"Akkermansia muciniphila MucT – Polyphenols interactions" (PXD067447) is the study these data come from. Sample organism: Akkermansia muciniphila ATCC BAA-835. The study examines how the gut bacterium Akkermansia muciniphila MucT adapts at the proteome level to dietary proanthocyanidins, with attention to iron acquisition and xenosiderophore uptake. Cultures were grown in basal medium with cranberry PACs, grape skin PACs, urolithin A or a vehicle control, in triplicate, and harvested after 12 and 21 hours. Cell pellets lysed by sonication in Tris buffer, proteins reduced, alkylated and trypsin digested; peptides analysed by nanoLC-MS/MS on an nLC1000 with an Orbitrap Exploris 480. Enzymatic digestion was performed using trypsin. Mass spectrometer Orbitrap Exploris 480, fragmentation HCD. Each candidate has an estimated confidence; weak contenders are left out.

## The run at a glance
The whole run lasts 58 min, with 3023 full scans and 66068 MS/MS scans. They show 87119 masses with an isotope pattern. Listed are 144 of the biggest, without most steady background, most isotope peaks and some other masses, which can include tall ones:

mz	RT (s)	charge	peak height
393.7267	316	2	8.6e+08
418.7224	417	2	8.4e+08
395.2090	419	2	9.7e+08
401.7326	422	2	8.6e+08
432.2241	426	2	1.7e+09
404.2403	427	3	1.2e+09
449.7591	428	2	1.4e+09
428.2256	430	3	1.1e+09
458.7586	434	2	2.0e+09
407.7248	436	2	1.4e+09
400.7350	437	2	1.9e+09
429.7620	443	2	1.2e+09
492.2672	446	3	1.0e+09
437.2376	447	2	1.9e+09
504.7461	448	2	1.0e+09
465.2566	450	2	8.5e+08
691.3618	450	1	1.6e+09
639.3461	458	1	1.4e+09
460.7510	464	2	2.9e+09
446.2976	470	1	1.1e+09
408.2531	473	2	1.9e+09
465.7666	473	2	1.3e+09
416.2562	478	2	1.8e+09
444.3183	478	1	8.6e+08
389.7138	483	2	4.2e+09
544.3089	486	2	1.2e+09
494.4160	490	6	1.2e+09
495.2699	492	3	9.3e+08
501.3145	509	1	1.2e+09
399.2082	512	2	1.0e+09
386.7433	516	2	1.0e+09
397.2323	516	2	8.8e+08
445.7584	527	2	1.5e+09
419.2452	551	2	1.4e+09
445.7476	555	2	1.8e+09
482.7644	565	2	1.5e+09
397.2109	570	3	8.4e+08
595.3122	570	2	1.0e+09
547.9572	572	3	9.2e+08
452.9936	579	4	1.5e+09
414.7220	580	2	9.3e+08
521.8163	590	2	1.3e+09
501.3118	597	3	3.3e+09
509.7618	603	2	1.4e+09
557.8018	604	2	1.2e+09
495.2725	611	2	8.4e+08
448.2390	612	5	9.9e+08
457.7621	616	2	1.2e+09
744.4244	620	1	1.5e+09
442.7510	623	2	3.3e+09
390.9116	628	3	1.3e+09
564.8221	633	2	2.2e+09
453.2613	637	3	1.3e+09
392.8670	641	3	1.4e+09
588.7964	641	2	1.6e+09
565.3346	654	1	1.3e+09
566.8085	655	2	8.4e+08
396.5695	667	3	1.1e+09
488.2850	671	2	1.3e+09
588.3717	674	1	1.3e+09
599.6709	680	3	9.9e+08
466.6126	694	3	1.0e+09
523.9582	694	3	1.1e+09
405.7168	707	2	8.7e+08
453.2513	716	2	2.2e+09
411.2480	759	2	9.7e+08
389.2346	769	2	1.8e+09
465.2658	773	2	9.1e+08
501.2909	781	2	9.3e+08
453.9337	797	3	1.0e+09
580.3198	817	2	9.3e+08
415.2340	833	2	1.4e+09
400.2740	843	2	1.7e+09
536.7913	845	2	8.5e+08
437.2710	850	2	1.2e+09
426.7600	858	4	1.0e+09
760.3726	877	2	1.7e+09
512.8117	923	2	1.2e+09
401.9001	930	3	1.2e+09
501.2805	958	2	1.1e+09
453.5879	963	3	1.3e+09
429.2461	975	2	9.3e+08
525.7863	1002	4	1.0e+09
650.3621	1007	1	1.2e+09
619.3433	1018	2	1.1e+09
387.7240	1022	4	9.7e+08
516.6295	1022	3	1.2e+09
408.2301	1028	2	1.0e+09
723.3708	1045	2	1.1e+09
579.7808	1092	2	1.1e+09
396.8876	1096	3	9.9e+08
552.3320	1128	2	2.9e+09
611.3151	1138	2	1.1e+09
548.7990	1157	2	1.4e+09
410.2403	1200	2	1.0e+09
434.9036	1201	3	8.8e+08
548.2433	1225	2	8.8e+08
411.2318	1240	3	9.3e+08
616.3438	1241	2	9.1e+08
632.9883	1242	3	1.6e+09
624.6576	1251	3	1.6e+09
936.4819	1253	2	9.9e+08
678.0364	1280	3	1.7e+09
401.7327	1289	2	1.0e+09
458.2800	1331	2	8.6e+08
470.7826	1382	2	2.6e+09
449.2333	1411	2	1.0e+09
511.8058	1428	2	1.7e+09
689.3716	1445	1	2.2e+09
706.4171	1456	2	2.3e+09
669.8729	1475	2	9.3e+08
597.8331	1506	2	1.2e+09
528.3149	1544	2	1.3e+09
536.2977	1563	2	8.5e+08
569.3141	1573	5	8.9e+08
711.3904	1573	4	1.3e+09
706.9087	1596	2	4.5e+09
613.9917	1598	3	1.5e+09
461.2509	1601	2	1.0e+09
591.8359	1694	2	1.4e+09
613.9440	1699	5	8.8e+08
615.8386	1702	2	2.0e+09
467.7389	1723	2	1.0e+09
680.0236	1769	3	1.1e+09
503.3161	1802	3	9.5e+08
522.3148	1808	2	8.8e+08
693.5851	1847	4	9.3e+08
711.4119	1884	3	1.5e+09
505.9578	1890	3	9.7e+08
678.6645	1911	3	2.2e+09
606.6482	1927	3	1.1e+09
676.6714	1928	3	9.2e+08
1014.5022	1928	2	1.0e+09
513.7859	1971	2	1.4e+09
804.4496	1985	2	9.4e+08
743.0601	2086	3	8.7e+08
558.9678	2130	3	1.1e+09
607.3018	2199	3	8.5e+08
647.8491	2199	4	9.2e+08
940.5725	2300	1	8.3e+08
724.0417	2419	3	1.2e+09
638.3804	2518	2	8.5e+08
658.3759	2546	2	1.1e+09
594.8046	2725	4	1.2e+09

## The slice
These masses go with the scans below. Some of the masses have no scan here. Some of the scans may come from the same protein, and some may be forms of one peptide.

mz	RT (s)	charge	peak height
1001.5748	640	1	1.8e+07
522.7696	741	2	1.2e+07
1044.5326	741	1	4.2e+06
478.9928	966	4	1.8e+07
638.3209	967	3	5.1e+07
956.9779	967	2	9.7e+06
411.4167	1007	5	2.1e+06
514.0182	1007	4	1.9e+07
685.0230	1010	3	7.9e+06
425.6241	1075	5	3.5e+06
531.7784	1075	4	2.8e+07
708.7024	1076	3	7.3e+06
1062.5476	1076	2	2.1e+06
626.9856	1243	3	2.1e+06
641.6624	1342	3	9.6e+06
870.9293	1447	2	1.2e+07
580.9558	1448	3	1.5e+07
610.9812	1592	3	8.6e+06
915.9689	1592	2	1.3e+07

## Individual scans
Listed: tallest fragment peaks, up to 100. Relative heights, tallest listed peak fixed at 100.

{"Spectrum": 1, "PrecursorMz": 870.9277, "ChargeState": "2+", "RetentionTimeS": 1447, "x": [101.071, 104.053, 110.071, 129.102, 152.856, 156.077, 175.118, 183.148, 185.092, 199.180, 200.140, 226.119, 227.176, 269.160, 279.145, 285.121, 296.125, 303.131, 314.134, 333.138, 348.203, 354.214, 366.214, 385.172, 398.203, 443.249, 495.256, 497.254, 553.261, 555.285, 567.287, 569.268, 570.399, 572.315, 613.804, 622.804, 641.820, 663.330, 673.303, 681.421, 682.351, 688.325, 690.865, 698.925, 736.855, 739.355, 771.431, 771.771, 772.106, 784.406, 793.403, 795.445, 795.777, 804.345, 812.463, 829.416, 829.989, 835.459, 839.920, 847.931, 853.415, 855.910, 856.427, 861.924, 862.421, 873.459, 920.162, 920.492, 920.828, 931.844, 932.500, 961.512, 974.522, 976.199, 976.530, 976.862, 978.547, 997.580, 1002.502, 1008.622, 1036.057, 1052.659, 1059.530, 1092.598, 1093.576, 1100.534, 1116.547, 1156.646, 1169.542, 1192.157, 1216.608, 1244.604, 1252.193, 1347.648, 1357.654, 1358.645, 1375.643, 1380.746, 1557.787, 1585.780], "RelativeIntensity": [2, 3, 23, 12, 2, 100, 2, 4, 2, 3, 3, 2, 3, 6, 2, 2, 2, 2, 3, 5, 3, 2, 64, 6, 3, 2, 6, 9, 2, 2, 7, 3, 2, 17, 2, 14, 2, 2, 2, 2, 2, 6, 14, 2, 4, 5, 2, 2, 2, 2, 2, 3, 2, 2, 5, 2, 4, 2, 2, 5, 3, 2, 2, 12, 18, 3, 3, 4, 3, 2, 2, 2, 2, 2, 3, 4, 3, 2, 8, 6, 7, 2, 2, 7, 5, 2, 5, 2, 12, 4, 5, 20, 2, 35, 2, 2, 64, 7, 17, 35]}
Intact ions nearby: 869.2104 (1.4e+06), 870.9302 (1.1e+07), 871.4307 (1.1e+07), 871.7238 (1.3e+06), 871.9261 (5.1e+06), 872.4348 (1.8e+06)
Assignment: SGGTIRPGFEGGQMPLH
Chance of being right: 99%
Close rivals: none in contention
Fragment matches: 101.07 [immonium Q], 104.05 [immonium M], 110.07 [immonium H], 156.08 [y1], 269.16 [y2], 285.12 [b4-18], 303.13 [b4], 348.20 [y3-18], 366.21 [y3], 398.20 [b5-18], 497.25 [y4], 555.29 [b6-17], 572.32 [b6], 613.80 [b13-18^2], 622.80 [b13^2], 663.33 [y12^2], 688.33 [b14^2], 736.86 [b15^2], 739.36 [y7], 856.43 [b9-17], 861.92 [parent-18^2], 862.42 [parent-17^2], 873.46 [b9], 1002.50 [b10], 1059.53 [b11], 1116.55 [b12], 1169.54 [y11], 1216.61 [a13], 1244.60 [b13], 1347.65 [a14], 1375.64 [b14], 1557.79 [a16], 1585.78 [b16]

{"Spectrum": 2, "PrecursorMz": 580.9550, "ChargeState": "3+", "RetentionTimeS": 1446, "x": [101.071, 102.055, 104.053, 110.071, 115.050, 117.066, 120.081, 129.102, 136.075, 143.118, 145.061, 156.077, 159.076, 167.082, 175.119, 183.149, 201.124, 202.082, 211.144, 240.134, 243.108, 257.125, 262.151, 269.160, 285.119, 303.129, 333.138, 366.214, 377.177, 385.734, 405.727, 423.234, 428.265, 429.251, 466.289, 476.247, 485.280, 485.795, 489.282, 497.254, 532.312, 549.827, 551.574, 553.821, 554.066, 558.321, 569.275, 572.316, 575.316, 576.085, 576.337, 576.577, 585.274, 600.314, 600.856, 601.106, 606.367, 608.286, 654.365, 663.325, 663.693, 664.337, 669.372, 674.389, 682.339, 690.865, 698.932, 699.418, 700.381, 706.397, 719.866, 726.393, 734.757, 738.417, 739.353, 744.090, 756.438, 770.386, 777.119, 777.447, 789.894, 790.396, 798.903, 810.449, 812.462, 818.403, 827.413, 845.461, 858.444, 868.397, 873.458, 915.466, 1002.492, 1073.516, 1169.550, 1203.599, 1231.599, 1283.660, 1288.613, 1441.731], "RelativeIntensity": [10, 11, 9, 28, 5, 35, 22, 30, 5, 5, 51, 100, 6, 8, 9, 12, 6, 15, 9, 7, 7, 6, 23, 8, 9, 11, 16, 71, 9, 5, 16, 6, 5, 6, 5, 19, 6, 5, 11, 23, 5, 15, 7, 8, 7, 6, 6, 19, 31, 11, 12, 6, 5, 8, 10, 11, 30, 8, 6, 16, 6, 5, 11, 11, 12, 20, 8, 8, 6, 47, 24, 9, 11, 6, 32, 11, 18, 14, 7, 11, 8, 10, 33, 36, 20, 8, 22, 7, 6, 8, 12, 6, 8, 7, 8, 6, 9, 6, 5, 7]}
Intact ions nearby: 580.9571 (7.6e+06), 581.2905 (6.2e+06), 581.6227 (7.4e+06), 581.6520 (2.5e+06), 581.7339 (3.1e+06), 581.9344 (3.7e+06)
Same neutral mass as scan 1, in a different charge state and at about the same time. The peaks in common include that scan's b10, y1, y2, y3, y4, y7, y11 and y12^2.
Assignment: SGGTIRPGFEGGQMPLH
Chance of being right: 99%
Close rivals: none in contention
Fragment matches: 101.07 [immonium Q], 102.06 [immonium E], 104.05 [immonium M], 110.07 [immonium H], 115.05 [int GG], 117.07 [a2], 120.08 [immonium F], 145.06 [b2], 156.08 [y1], 159.08 [int GT], 183.15 [int PL-28], 202.08 [b3], 211.14 [int PL], 243.11 [int GGQ], 269.16 [y2], 285.12 [b4-18], 303.13 [b4], 366.21 [y3], 428.27 [int GTIR], 497.25 [y4], 572.32 [b6], 585.27 [y11^2], 608.29 [y5-17], 663.33 [y12^2], 669.37 [b7], 682.34 [y6], 719.87 [y13^2], 726.39 [b8], 739.35 [y7], 770.39 [y14^2], 789.89 [y15-18^2], 790.40 [y15-17^2], 798.90 [y15^2], 818.40 [y16-18^2], 827.41 [y16^2], 845.46 [a9], 868.40 [y8], 873.46 [b9], 1002.49 [b10], 1169.55 [y11]

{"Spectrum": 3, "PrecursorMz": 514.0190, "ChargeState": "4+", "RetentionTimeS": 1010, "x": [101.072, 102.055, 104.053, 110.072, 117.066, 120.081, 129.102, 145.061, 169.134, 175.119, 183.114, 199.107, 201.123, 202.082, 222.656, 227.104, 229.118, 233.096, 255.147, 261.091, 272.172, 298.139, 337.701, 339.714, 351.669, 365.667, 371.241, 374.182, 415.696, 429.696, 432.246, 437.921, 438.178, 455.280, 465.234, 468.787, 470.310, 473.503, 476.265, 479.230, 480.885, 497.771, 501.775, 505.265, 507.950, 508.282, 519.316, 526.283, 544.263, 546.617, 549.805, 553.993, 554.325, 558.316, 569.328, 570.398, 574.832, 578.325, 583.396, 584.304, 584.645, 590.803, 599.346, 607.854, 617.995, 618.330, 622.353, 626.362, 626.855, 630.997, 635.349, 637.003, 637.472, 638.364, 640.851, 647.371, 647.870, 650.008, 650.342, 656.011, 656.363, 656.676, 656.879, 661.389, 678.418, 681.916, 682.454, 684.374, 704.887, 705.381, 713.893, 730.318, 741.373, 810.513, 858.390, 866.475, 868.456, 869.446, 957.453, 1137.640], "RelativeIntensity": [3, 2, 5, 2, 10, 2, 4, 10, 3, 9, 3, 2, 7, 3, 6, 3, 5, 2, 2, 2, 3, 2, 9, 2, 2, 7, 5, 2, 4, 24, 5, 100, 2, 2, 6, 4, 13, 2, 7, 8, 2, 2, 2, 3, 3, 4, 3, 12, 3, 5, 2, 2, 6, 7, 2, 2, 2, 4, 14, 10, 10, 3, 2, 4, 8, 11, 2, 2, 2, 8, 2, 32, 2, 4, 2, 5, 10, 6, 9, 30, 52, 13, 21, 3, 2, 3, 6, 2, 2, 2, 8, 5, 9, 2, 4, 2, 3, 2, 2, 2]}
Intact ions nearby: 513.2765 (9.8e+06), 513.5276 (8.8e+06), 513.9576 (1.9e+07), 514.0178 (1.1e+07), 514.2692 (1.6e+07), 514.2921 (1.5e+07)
Relative to scan 2, this peptide measures about 312.20 Da heavier. The peaks in common include scan 2's b2 and b3. Moved by the same mass, divided by the ion's charge: scan 2's y3 to 678.42 (y5 here), y11^2 to 741.37 (y13^2 here).
Assignment: SGGTIRPGFEGGQMPLHRR
Chance of being right: 99%
Close rivals: none in contention
Fragment matches: 101.07 [immonium Q], 102.06 [immonium E], 104.05 [immonium M], 110.07 [immonium H], 117.07 [a2], 120.08 [immonium F], 145.06 [b2], 175.12 [y1], 202.08 [b3], 339.71 [y5^2], 497.77 [y8^2], 526.28 [y9^2], 546.62 [y14^3], 590.80 [y10^2], 618.00 [y16^3], 618.33 [y16^3 isotope], 637.00 [y17^3], 656.01 [y18^3], 661.39 [y5-17], 678.42 [y5], 741.37 [y13^2]
Probably mixed in: SRYHGEQVLVVPR, charge 3, m/z 513.95; its peaks: 272.17 [y2], 371.24 [y3], 470.31 [y4], 544.26 [b4], 583.40 [y5], 810.51 [y7], 858.39 [b7], 957.45 [b8]

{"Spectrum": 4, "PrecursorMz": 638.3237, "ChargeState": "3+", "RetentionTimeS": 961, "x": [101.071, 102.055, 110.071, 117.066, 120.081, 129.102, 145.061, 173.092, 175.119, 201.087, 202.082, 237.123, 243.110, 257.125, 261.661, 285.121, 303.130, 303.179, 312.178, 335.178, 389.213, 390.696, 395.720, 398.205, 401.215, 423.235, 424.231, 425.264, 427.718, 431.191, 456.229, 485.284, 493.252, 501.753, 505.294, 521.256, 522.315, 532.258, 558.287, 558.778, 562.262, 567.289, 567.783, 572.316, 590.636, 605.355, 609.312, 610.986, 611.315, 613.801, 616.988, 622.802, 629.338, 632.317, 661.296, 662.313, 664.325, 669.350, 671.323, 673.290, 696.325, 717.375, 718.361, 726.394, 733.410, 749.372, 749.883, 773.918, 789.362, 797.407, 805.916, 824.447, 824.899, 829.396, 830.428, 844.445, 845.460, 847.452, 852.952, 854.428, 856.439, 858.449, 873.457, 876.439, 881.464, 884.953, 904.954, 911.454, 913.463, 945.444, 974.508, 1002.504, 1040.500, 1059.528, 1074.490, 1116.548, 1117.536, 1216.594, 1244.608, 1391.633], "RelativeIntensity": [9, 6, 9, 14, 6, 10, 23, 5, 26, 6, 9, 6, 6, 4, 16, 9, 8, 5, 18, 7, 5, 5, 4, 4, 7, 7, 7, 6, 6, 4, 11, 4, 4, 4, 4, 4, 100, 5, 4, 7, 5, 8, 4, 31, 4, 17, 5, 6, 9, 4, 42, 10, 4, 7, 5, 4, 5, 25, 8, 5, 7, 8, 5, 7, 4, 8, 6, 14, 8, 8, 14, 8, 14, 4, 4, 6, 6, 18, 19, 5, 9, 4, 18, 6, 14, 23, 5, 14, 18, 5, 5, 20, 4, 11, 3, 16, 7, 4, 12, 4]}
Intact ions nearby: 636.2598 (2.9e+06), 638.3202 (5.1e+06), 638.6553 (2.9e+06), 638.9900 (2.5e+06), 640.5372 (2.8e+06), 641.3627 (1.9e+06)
Against scan 3, the neutral mass is about 140.10 Da lighter. The peaks in common include that scan's b2, b3 and y1. Moved by the same mass, divided by the ion's charge: scan 3's y8^2 to 427.72 (y7^2 here), y9^2 to 456.23 (y8^2 here), y13^2 to 671.32 (y12^2 here), y18^3 to 609.31 (y17^3 here).
Assignment: SGGTIRPGFEGGQM[Oxidation]PLHR
Chance of being right: 99%
Close rivals: none in contention
Fragment matches: 101.07 [immonium Q], 102.06 [immonium E], 110.07 [immonium H], 117.07 [a2], 120.08 [immonium F], 145.06 [b2], 175.12 [y1], 202.08 [b3], 243.11 [int GGQ], 261.66 [y4^2], 285.12 [b4-18], 303.13 [b4], 303.18 [y5-64^2], 312.18 [y2], 335.18 [y5^2], 390.70 [y6-17^2], 395.72 [y7-64^2], 398.21 [b5-18], 424.23 [y8-64^2], 425.26 [y3], 427.72 [y7^2], 431.19 [int PGFE], 456.23 [y8^2], 501.75 [b10^2], 505.29 [y4-17], 521.26 [b11-18^2], 522.32 [y4], 558.78 [b12^2], 572.32 [b6], 605.36 [y5-64], 609.31 [y17^3], 613.80 [b13-18^2], 616.99 [parent-64^3], 622.80 [b13^2], 632.32 [parent-18^3], 662.31 [y12-18^2], 669.35 [y5], 671.32 [y12^2], 696.33 [b14^2], 717.38 [y13-64^2], 726.39 [b8], 733.41 [y6-64], 749.37 [y13^2], 773.92 [y14-64^2], 797.41 [y6], 805.92 [y14^2], 845.46 [a9], 847.45 [y8-64], 852.95 [y16-64^2], 854.43 [y7], 856.44 [y15^2], 873.46 [b9], 876.44 [y16-17^2], 881.46 [y17-64^2], 884.95 [y16^2], 904.95 [y17-17^2], 911.45 [y8], 913.46 [y17^2], 974.51 [a10], 1002.50 [b10], 1040.50 [y9], 1059.53 [b11], 1116.55 [b12], 1244.61 [b13], 1391.63 [b14]

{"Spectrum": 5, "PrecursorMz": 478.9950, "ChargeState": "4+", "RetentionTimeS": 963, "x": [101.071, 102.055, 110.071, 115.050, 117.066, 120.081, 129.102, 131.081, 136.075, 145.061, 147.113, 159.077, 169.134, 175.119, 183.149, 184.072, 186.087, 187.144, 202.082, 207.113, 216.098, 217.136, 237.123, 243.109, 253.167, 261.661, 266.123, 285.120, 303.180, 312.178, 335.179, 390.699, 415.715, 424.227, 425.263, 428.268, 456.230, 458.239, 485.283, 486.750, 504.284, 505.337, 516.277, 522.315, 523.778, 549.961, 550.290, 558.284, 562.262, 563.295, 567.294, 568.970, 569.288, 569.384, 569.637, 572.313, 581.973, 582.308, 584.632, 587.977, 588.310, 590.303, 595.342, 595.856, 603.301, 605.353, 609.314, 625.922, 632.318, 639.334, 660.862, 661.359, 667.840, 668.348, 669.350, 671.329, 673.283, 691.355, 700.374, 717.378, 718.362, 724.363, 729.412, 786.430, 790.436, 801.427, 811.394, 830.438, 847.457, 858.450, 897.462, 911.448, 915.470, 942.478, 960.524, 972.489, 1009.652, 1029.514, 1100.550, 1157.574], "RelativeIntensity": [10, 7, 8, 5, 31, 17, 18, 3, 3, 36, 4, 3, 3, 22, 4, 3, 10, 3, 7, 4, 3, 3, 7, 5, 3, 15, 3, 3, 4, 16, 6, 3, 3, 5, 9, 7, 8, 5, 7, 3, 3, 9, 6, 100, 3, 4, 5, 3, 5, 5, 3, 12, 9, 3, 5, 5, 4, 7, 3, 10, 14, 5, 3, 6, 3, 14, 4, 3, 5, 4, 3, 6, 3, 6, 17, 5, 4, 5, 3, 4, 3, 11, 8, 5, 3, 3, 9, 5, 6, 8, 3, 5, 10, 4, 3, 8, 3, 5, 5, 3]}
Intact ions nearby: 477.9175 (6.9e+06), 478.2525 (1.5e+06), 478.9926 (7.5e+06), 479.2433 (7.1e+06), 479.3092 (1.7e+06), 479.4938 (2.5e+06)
The same neutral mass as scan 4, at another charge and at about the same time. Shared peaks include that scan's y4, y4^2, y5, y5^2, y8, y8^2, y12^2 and y17^3.
Assignment: SGGTIRPGFEGGQM[Oxidation]PLHR
Chance of being right: 99%
Close rivals: none in contention
Fragment matches: 101.07 [immonium Q], 102.06 [immonium E], 110.07 [immonium H], 115.05 [int GG], 117.07 [a2], 120.08 [immonium F], 131.08 [int GT-28], 145.06 [b2], 159.08 [int GT], 175.12 [y1], 184.07 [b3-18], 186.09 [int GQ], 202.08 [b3], 216.10 [int GGT], 243.11 [int GGQ], 261.66 [y4^2], 285.12 [b4-18], 303.18 [y5-64^2], 312.18 [y2], 335.18 [y5^2], 390.70 [y6-17^2], 424.23 [y8-64^2], 425.26 [y3], 456.23 [y8^2], 522.32 [y4], 572.31 [b6], 590.30 [y16^3], 605.35 [y5-64], 609.31 [y17^3], 669.35 [y5], 671.33 [y12^2], 790.44 [y7-64], 847.46 [y8-64], 911.45 [y8]

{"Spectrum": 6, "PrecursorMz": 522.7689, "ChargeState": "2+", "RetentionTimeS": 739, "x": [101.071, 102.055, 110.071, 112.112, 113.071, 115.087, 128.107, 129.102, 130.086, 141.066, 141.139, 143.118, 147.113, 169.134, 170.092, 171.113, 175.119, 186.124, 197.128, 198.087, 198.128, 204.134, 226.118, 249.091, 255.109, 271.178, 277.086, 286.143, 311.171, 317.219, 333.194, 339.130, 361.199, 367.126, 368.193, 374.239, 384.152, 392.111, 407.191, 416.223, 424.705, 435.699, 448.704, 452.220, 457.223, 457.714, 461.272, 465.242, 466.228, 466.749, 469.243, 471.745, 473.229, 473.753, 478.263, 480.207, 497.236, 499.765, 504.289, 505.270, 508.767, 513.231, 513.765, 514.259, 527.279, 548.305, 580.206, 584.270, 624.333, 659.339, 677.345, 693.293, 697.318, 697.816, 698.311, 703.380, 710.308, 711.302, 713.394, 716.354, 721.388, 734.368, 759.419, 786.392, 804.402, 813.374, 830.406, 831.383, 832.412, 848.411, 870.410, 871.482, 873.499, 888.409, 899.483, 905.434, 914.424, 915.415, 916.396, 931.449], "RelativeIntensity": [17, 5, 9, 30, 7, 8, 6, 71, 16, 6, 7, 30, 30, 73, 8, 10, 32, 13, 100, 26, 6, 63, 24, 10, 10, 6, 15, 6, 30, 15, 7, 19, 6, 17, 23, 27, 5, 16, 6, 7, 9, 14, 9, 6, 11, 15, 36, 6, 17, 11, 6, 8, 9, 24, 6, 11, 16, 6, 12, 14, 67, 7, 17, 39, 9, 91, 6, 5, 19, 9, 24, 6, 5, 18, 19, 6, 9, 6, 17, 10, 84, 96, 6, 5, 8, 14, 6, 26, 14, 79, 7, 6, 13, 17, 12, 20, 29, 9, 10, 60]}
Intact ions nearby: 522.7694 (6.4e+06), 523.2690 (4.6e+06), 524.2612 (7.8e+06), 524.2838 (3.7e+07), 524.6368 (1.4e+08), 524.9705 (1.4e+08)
Assignment: [Delta:H(2)C(2)]-LGNGESSGLGK
Chance of being right: 85%
Close rivals: other (15%)
Fragment matches: 102.06 [immonium E], 112.11 [a1], 129.10 [y1-18], 130.09 [y1-17], 143.12 [int GL-28], 147.11 [y1], 169.13 [a2], 171.11 [int GL], 186.12 [y2-18], 197.13 [b2], 204.13 [y2], 311.17 [b3], 317.22 [y3], 368.19 [b4], 374.24 [y4], 424.71 [y9^2], 461.27 [y5], 469.24 [a5], 480.21 [b5-17], 497.24 [b5], 513.77 [parent-18^2], 514.26 [parent-17^2], 548.31 [y6], 584.27 [b6], 659.34 [y7-18], 677.35 [y7], 710.31 [b8-18], 716.35 [y8-18], 734.37 [y8], 830.41 [y9-18], 831.38 [y9-17], 848.41 [y9], 888.41 [y10-17], 905.43 [y10]

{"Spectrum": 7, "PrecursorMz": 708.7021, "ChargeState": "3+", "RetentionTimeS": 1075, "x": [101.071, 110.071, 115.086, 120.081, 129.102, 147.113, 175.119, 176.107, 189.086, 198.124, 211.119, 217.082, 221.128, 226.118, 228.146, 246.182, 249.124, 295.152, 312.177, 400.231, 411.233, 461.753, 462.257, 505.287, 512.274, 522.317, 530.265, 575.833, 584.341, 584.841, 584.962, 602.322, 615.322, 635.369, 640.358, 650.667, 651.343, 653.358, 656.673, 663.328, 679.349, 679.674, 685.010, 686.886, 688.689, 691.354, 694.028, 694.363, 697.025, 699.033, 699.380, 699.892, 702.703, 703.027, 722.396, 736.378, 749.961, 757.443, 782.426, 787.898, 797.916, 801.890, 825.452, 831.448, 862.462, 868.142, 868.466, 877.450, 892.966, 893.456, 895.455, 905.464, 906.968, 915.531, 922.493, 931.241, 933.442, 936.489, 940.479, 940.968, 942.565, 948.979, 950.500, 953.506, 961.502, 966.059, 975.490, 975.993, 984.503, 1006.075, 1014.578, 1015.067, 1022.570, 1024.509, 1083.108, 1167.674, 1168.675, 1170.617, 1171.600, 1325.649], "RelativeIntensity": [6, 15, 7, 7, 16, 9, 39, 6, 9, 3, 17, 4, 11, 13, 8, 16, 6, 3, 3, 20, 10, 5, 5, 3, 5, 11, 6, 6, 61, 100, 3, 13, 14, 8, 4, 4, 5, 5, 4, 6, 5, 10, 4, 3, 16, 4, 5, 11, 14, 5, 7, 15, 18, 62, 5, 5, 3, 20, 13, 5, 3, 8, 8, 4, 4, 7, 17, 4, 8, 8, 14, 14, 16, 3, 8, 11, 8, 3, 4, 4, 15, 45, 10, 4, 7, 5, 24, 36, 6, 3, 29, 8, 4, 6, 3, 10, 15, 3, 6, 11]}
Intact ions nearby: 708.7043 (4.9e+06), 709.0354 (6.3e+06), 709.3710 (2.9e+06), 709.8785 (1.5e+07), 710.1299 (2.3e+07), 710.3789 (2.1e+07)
Relative to scan 5, the neutral mass is about 211.13 Da heavier. The peaks in common include scan 5's y1, y2 and y4.
Assignment: ARSGGTIRPGFEGGQMPLHR
Chance of being right: 99%
Close rivals: none in contention
Fragment matches: 101.07 [immonium Q], 110.07 [immonium H], 120.08 [immonium F], 175.12 [y1], 211.12 [b2-17], 228.15 [b2], 295.15 [y2-17], 312.18 [y2], 400.23 [b8^2], 505.29 [y4-17], 522.32 [y4], 530.27 [b6], 615.32 [b12^2], 653.36 [y5], 663.33 [y12^2], 702.70 [parent-18^3], 703.03 [parent-17^3], 736.38 [b15^2], 782.43 [b8-17], 797.92 [y14^2], 801.89 [b16^2], 895.46 [y8], 905.46 [y17^2], 906.97 [b18^2], 936.49 [b10-17], 940.48 [y18-17^2], 948.98 [y18^2], 975.49 [b19^2], 975.99 [b19^2 isotope], 1024.51 [y9], 1325.65 [y12]

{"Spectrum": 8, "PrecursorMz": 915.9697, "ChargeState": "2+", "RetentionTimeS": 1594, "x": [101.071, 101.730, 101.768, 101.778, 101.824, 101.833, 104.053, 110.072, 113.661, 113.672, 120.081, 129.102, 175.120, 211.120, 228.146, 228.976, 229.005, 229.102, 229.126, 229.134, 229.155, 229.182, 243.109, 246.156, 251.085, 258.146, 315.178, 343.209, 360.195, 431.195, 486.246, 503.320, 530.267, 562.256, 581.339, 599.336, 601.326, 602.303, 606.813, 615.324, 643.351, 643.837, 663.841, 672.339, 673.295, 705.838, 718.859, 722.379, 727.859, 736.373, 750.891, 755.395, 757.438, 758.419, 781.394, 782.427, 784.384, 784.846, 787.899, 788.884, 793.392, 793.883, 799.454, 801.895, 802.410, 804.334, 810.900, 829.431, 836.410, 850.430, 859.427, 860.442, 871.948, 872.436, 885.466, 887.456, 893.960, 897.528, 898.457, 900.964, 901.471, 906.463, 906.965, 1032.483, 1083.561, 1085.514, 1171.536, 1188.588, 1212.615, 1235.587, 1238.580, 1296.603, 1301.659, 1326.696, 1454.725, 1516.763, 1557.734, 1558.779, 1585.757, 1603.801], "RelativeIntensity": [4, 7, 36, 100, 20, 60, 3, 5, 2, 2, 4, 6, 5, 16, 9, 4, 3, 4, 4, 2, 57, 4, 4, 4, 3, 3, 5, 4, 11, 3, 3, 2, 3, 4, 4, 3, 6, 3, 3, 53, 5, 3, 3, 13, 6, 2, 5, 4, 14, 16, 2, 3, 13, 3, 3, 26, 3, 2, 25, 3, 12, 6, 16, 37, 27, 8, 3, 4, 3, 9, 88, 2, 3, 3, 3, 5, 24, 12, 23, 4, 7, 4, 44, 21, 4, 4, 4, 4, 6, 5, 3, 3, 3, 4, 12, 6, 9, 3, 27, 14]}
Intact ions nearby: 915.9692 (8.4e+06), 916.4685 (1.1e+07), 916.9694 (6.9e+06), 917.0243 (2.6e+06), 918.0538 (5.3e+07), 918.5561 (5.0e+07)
Against scan 7, the neutral mass is about 293.16 Da lighter. Shared peaks include scan 7's b2, b6, b12^2, b15^2 and b16^2. Shifted by that mass, divided by the ion's charge: that scan's y4 to 229.16 (y2 here), y5 to 360.20 (y3 here), y8 to 602.30 (y6 here), y12 to 1032.48 (y10 here), y18^2 to 802.41 (y16^2 here).
Assignment: ARSGGTIRPGFEGGQMPL
Chance of being right: 99%
Close rivals: none in contention
Fragment matches: 101.07 [immonium Q], 104.05 [immonium M], 120.08 [immonium F], 211.12 [b2-17], 228.15 [b2], 229.10 [int MP], 229.16 [y2], 243.11 [int GGQ], 315.18 [b3], 360.20 [y3], 431.20 [int PGFE], 530.27 [b6], 602.30 [y6], 606.81 [b12-17^2], 615.32 [b12^2], 643.35 [b7], 643.84 [b13^2], 663.84 [b14-17^2], 672.34 [b14^2], 727.86 [b15-17^2], 736.37 [b15^2], 782.43 [b8-17], 793.39 [b16-17^2], 793.88 [y16-17^2], 799.45 [b8], 801.90 [b16^2], 802.41 [y16^2], 850.43 [b17^2], 871.95 [y17-17^2], 906.97 [parent-18^2], 1032.48 [y10], 1083.56 [b11-17], 1188.59 [y11], 1212.62 [b12-17], 1301.66 [y12], 1454.73 [b15-17], 1516.76 [y15], 1585.76 [b16-17], 1603.80 [y16]

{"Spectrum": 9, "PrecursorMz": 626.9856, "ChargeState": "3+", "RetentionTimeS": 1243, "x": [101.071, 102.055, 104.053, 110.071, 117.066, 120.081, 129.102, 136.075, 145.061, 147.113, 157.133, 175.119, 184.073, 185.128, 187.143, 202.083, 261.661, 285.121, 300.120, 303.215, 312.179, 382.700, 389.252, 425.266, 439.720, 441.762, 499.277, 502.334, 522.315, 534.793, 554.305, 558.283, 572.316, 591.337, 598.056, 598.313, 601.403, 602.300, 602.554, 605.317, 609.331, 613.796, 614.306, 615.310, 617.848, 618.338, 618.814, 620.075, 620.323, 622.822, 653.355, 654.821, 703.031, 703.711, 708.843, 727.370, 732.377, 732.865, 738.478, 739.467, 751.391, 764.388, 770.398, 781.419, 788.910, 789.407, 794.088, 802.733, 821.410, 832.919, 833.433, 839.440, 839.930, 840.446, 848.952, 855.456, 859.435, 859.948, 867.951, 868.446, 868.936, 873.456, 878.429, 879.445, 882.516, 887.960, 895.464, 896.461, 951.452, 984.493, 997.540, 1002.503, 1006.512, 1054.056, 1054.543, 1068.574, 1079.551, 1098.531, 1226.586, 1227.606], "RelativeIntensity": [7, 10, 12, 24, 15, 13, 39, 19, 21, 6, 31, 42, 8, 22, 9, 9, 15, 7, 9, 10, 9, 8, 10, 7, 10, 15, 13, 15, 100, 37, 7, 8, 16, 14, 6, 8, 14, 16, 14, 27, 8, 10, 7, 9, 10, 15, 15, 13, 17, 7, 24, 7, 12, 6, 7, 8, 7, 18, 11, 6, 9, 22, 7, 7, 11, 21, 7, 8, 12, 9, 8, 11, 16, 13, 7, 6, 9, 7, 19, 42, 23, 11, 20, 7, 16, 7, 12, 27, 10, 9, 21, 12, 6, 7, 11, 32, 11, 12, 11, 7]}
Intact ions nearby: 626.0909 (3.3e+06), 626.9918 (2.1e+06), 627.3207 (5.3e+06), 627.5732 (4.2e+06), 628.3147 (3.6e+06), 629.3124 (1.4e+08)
Compared with scan 4, this peptide measures about 34.01 Da lighter. The peaks in common include that scan's b3, b6, b9, y1, y2, y3, y4 and y4^2. Moved by the same mass, divided by the ion's charge: that scan's y13^2 to 732.38, y14^2 to 788.91, y15^2 to 839.44, y16^2 to 867.95, y17^2 to 896.46.
Assignment: SGGTIRPGFE[Dehydrated]GGQMPLHR
Chance of being right: 85%
Close rivals: other (15%)
Fragment matches: 101.07 [immonium Q], 104.05 [immonium M], 110.07 [immonium H], 117.07 [a2], 120.08 [immonium F], 145.06 [b2], 175.12 [y1], 184.07 [b3-18], 202.08 [b3], 261.66 [y4^2], 285.12 [b4-18], 312.18 [y2], 382.70 [y6-17^2], 425.27 [y3], 439.72 [y8-17^2], 522.32 [y4], 554.31 [b6-18], 572.32 [b6], 613.80 [b13^2], 653.36 [y5], 732.38 [y13^2], 764.39 [y6-17], 781.42 [y6], 788.91 [y14^2], 789.41 [y14^2 isotope], 821.41 [y7-17], 839.44 [y15^2], 855.46 [b9-18], 859.44 [y16-17^2], 867.95 [y16^2], 873.46 [b9], 878.43 [y8-17], 887.96 [y17-17^2], 895.46 [y8], 896.46 [y17^2], 984.49 [b10], 1098.53 [b12], 1226.59 [b13]

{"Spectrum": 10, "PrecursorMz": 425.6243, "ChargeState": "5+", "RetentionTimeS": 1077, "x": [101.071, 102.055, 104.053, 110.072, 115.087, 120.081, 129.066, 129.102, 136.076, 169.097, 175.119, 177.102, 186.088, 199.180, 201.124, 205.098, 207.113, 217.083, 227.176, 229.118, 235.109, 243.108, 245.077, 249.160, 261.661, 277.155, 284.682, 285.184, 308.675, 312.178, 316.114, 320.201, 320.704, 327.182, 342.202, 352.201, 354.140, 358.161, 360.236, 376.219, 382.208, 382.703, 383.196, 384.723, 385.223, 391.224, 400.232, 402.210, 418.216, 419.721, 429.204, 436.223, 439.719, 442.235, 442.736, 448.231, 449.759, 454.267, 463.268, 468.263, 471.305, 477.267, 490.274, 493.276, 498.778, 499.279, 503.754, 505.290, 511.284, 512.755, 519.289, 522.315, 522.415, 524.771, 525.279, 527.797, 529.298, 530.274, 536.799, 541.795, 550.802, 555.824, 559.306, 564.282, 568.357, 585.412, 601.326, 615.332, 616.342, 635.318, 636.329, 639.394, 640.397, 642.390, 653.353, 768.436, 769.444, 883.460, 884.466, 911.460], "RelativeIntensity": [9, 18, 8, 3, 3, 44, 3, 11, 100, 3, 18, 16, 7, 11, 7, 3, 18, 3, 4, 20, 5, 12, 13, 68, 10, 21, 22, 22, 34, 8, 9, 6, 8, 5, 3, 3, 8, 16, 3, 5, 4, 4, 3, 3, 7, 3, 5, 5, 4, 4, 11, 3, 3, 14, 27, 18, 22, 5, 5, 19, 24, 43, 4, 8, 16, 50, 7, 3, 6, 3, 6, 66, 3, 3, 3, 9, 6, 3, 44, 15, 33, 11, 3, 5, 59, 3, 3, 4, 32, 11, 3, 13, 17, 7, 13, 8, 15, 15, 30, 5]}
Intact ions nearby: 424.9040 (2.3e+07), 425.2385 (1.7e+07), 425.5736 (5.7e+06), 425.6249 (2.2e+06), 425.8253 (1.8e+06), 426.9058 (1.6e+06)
The same neutral mass as scan 7, at another charge and at about the same time. Recurring here: scan 7's b6, b8^2, b12^2, y1, y2, y4 and y5.
Assignment: ARSGGTIRPGFEGGQMPLHR
Chance of being right: 99%
Close rivals: none in contention
Fragment matches: 101.07 [immonium Q], 102.06 [immonium E], 104.05 [immonium M], 110.07 [immonium H], 120.08 [immonium F], 175.12 [y1], 243.11 [int GGQ], 261.66 [y4^2], 312.18 [y2], 327.18 [y5^2], 382.70 [y6-17^2], 391.22 [b8-18^2], 400.23 [b8^2], 419.72 [y7^2], 439.72 [y8-17^2], 448.23 [y8^2], 468.26 [b10-18^2], 477.27 [b10^2], 503.75 [y9-18^2], 505.29 [y4-17], 512.76 [y9^2], 522.32 [y4], 530.27 [b6], 541.80 [b11-18^2], 550.80 [b11^2], 615.33 [b12^2], 635.32 [b13-17^2], 636.33 [y5-17], 653.35 [y5]
Probably mixed in: YLIDEAPPAKR, charge 3, m/z 424.90; its peaks: 277.16 [b2], 471.31 [y4], 568.36 [y5], 639.39 [y6], 768.44 [y7], 883.46 [y8]

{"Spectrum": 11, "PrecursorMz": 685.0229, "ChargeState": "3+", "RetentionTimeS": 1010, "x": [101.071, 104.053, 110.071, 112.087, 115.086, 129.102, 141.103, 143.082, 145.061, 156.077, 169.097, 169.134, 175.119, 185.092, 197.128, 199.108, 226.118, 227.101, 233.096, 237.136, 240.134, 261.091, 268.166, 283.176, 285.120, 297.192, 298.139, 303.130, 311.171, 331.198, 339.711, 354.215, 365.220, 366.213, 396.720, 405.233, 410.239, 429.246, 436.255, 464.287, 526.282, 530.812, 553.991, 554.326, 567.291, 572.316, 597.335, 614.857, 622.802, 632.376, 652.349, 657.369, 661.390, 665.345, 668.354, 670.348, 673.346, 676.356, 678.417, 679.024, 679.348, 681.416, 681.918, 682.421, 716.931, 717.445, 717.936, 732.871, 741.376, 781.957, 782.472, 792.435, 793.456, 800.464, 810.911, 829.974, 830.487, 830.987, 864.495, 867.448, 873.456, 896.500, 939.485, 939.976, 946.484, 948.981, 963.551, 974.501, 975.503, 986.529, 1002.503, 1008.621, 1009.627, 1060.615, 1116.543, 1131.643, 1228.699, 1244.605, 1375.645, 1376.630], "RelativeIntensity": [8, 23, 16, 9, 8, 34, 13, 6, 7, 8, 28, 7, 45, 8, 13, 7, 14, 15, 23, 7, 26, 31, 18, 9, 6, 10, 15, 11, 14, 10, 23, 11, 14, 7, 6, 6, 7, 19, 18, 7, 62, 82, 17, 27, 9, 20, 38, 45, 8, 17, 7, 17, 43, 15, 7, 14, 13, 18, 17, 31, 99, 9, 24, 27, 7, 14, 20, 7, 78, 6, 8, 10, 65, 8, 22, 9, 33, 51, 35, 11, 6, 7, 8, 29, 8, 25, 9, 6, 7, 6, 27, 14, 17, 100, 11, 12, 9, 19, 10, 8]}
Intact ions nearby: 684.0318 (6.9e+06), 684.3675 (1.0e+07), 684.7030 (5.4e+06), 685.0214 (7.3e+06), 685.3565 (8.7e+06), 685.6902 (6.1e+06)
The same neutral mass as scan 3, in a different charge state and at about the same time. Shared peaks include scan 3's b2, y1, y5, y5^2, y9^2 and y13^2.
Assignment: SGGTIRPGFEGGQMPLHRR
Chance of being right: 99%
Close rivals: none in contention
Fragment matches: 101.07 [immonium Q], 104.05 [immonium M], 110.07 [immonium H], 112.09 [immonium R-17], 145.06 [b2], 175.12 [y1], 285.12 [b4-18], 303.13 [b4], 331.20 [y5-17^2], 339.71 [y5^2], 396.72 [y6-17^2], 405.23 [y6^2], 526.28 [y9^2], 572.32 [b6], 622.80 [b13^2], 652.35 [b7-17], 661.39 [y5-17], 678.42 [y5], 679.02 [parent-18^3], 679.35 [parent-17^3], 732.87 [y13-17^2], 741.38 [y13^2], 792.44 [y6-17], 810.91 [y14-17^2], 867.45 [y15-17^2], 873.46 [b9], 939.98 [b18^2], 946.48 [y17-17^2], 974.50 [y18-18^2], 1002.50 [b10], 1116.54 [b12], 1244.61 [b13], 1375.65 [b14]

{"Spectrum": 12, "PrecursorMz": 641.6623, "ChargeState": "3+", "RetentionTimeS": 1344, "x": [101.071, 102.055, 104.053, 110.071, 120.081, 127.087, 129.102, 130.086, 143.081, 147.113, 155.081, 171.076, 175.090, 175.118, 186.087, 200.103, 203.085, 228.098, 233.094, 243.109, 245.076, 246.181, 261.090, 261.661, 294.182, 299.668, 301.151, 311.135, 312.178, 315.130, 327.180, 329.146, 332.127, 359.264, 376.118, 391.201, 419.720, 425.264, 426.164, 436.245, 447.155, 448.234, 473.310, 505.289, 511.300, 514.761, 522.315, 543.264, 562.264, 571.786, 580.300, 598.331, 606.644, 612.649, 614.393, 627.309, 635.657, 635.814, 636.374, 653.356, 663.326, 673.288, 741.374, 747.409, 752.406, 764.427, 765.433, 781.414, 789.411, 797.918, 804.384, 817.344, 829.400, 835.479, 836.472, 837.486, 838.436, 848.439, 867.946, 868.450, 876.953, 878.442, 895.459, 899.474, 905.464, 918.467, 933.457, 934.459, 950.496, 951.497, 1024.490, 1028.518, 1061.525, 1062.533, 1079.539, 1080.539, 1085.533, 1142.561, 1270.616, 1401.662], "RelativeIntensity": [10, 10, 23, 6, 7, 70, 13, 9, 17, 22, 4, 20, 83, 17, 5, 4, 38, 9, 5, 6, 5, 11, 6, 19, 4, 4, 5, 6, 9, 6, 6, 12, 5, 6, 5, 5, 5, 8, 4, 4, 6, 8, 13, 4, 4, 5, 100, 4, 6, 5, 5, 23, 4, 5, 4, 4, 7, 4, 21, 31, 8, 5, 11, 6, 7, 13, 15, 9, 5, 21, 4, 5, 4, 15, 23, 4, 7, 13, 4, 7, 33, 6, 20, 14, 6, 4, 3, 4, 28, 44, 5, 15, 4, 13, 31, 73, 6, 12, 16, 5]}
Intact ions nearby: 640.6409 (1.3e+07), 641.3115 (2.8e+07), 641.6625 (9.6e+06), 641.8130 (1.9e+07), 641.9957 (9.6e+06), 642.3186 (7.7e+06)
Against scan 5, the neutral mass is about 10.01 Da heavier. Shared peaks include that scan's y1, y2, y3, y4 and y4^2.
Assignment: [Delta:H(2)C(2)]-SGGTIRPGFEGGQMPLHR
Chance of being right: 80%
Close rivals: other (20%)
Fragment matches: 101.07 [immonium Q], 102.06 [immonium E], 104.05 [immonium M], 110.07 [immonium H], 120.08 [immonium F], 127.09 [int PG-28], 143.08 [a2], 155.08 [int PG], 171.08 [b2], 175.12 [y1], 186.09 [int GQ], 200.10 [a3], 228.10 [b3], 243.11 [int GGQ], 261.66 [y4^2], 299.67 [b6^2], 301.15 [a4], 311.14 [b4-18], 312.18 [y2], 327.18 [y5^2], 329.15 [b4], 419.72 [y7^2], 425.26 [y3], 448.23 [y8^2], 505.29 [y4-17], 514.76 [b10^2], 522.32 [y4], 571.79 [b12^2], 598.33 [b6], 635.66 [parent-18^3], 635.81 [b13^2], 653.36 [y5], 663.33 [y12^2], 741.37 [y13^2], 752.41 [b8], 781.41 [y6], 789.41 [y14-17^2], 797.92 [y14^2], 838.44 [y7], 848.44 [y15^2], 867.95 [y16-18^2], 868.45 [y16-18^2 isotope], 876.95 [y16^2], 895.46 [y8], 899.47 [b9], 905.46 [y17^2], 1024.49 [y9], 1028.52 [b10], 1085.53 [b11], 1142.56 [b12], 1270.62 [b13], 1401.66 [b14]

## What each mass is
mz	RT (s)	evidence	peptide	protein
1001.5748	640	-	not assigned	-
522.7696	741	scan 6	[Delta:H(2)C(2)]-LGNGESSGLGK	rplO
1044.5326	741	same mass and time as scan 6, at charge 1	[Delta:H(2)C(2)]-LGNGESSGLGK	rplO
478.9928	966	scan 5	SGGTIRPGFEGGQM[Oxidation]PLHR	rplO
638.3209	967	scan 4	SGGTIRPGFEGGQM[Oxidation]PLHR	rplO
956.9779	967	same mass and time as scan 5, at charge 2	SGGTIRPGFEGGQM[Oxidation]PLHR	rplO
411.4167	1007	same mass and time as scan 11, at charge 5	SGGTIRPGFEGGQMPLHRR	rplO
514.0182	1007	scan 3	SGGTIRPGFEGGQMPLHRR	rplO
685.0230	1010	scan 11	SGGTIRPGFEGGQMPLHRR	rplO
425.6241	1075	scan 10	ARSGGTIRPGFEGGQMPLHR	rplO
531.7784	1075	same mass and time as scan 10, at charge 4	ARSGGTIRPGFEGGQMPLHR	rplO
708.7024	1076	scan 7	ARSGGTIRPGFEGGQMPLHR	rplO
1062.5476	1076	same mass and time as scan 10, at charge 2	ARSGGTIRPGFEGGQMPLHR	rplO
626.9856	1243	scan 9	SGGTIRPGFE[Dehydrated]GGQMPLHR	rplO
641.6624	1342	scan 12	[Delta:H(2)C(2)]-SGGTIRPGFEGGQMPLHR (uncertain)	rplO, if the peptide is right
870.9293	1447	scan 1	SGGTIRPGFEGGQMPLH	rplO
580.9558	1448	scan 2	SGGTIRPGFEGGQMPLH	rplO
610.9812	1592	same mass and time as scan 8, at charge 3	ARSGGTIRPGFEGGQMPL	rplO
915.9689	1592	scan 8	ARSGGTIRPGFEGGQMPL	rplO

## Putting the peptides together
- Scans 1, 2, 3, 4, 5, 6, 7, 8, 9, 10 and 11: 6 peptides of Large ribosomal subunit protein uL15 (rplO, B2UQM8). These scans cover residues 20-30 and 41-61 of its 152 residues. Scan 12 may belong here too.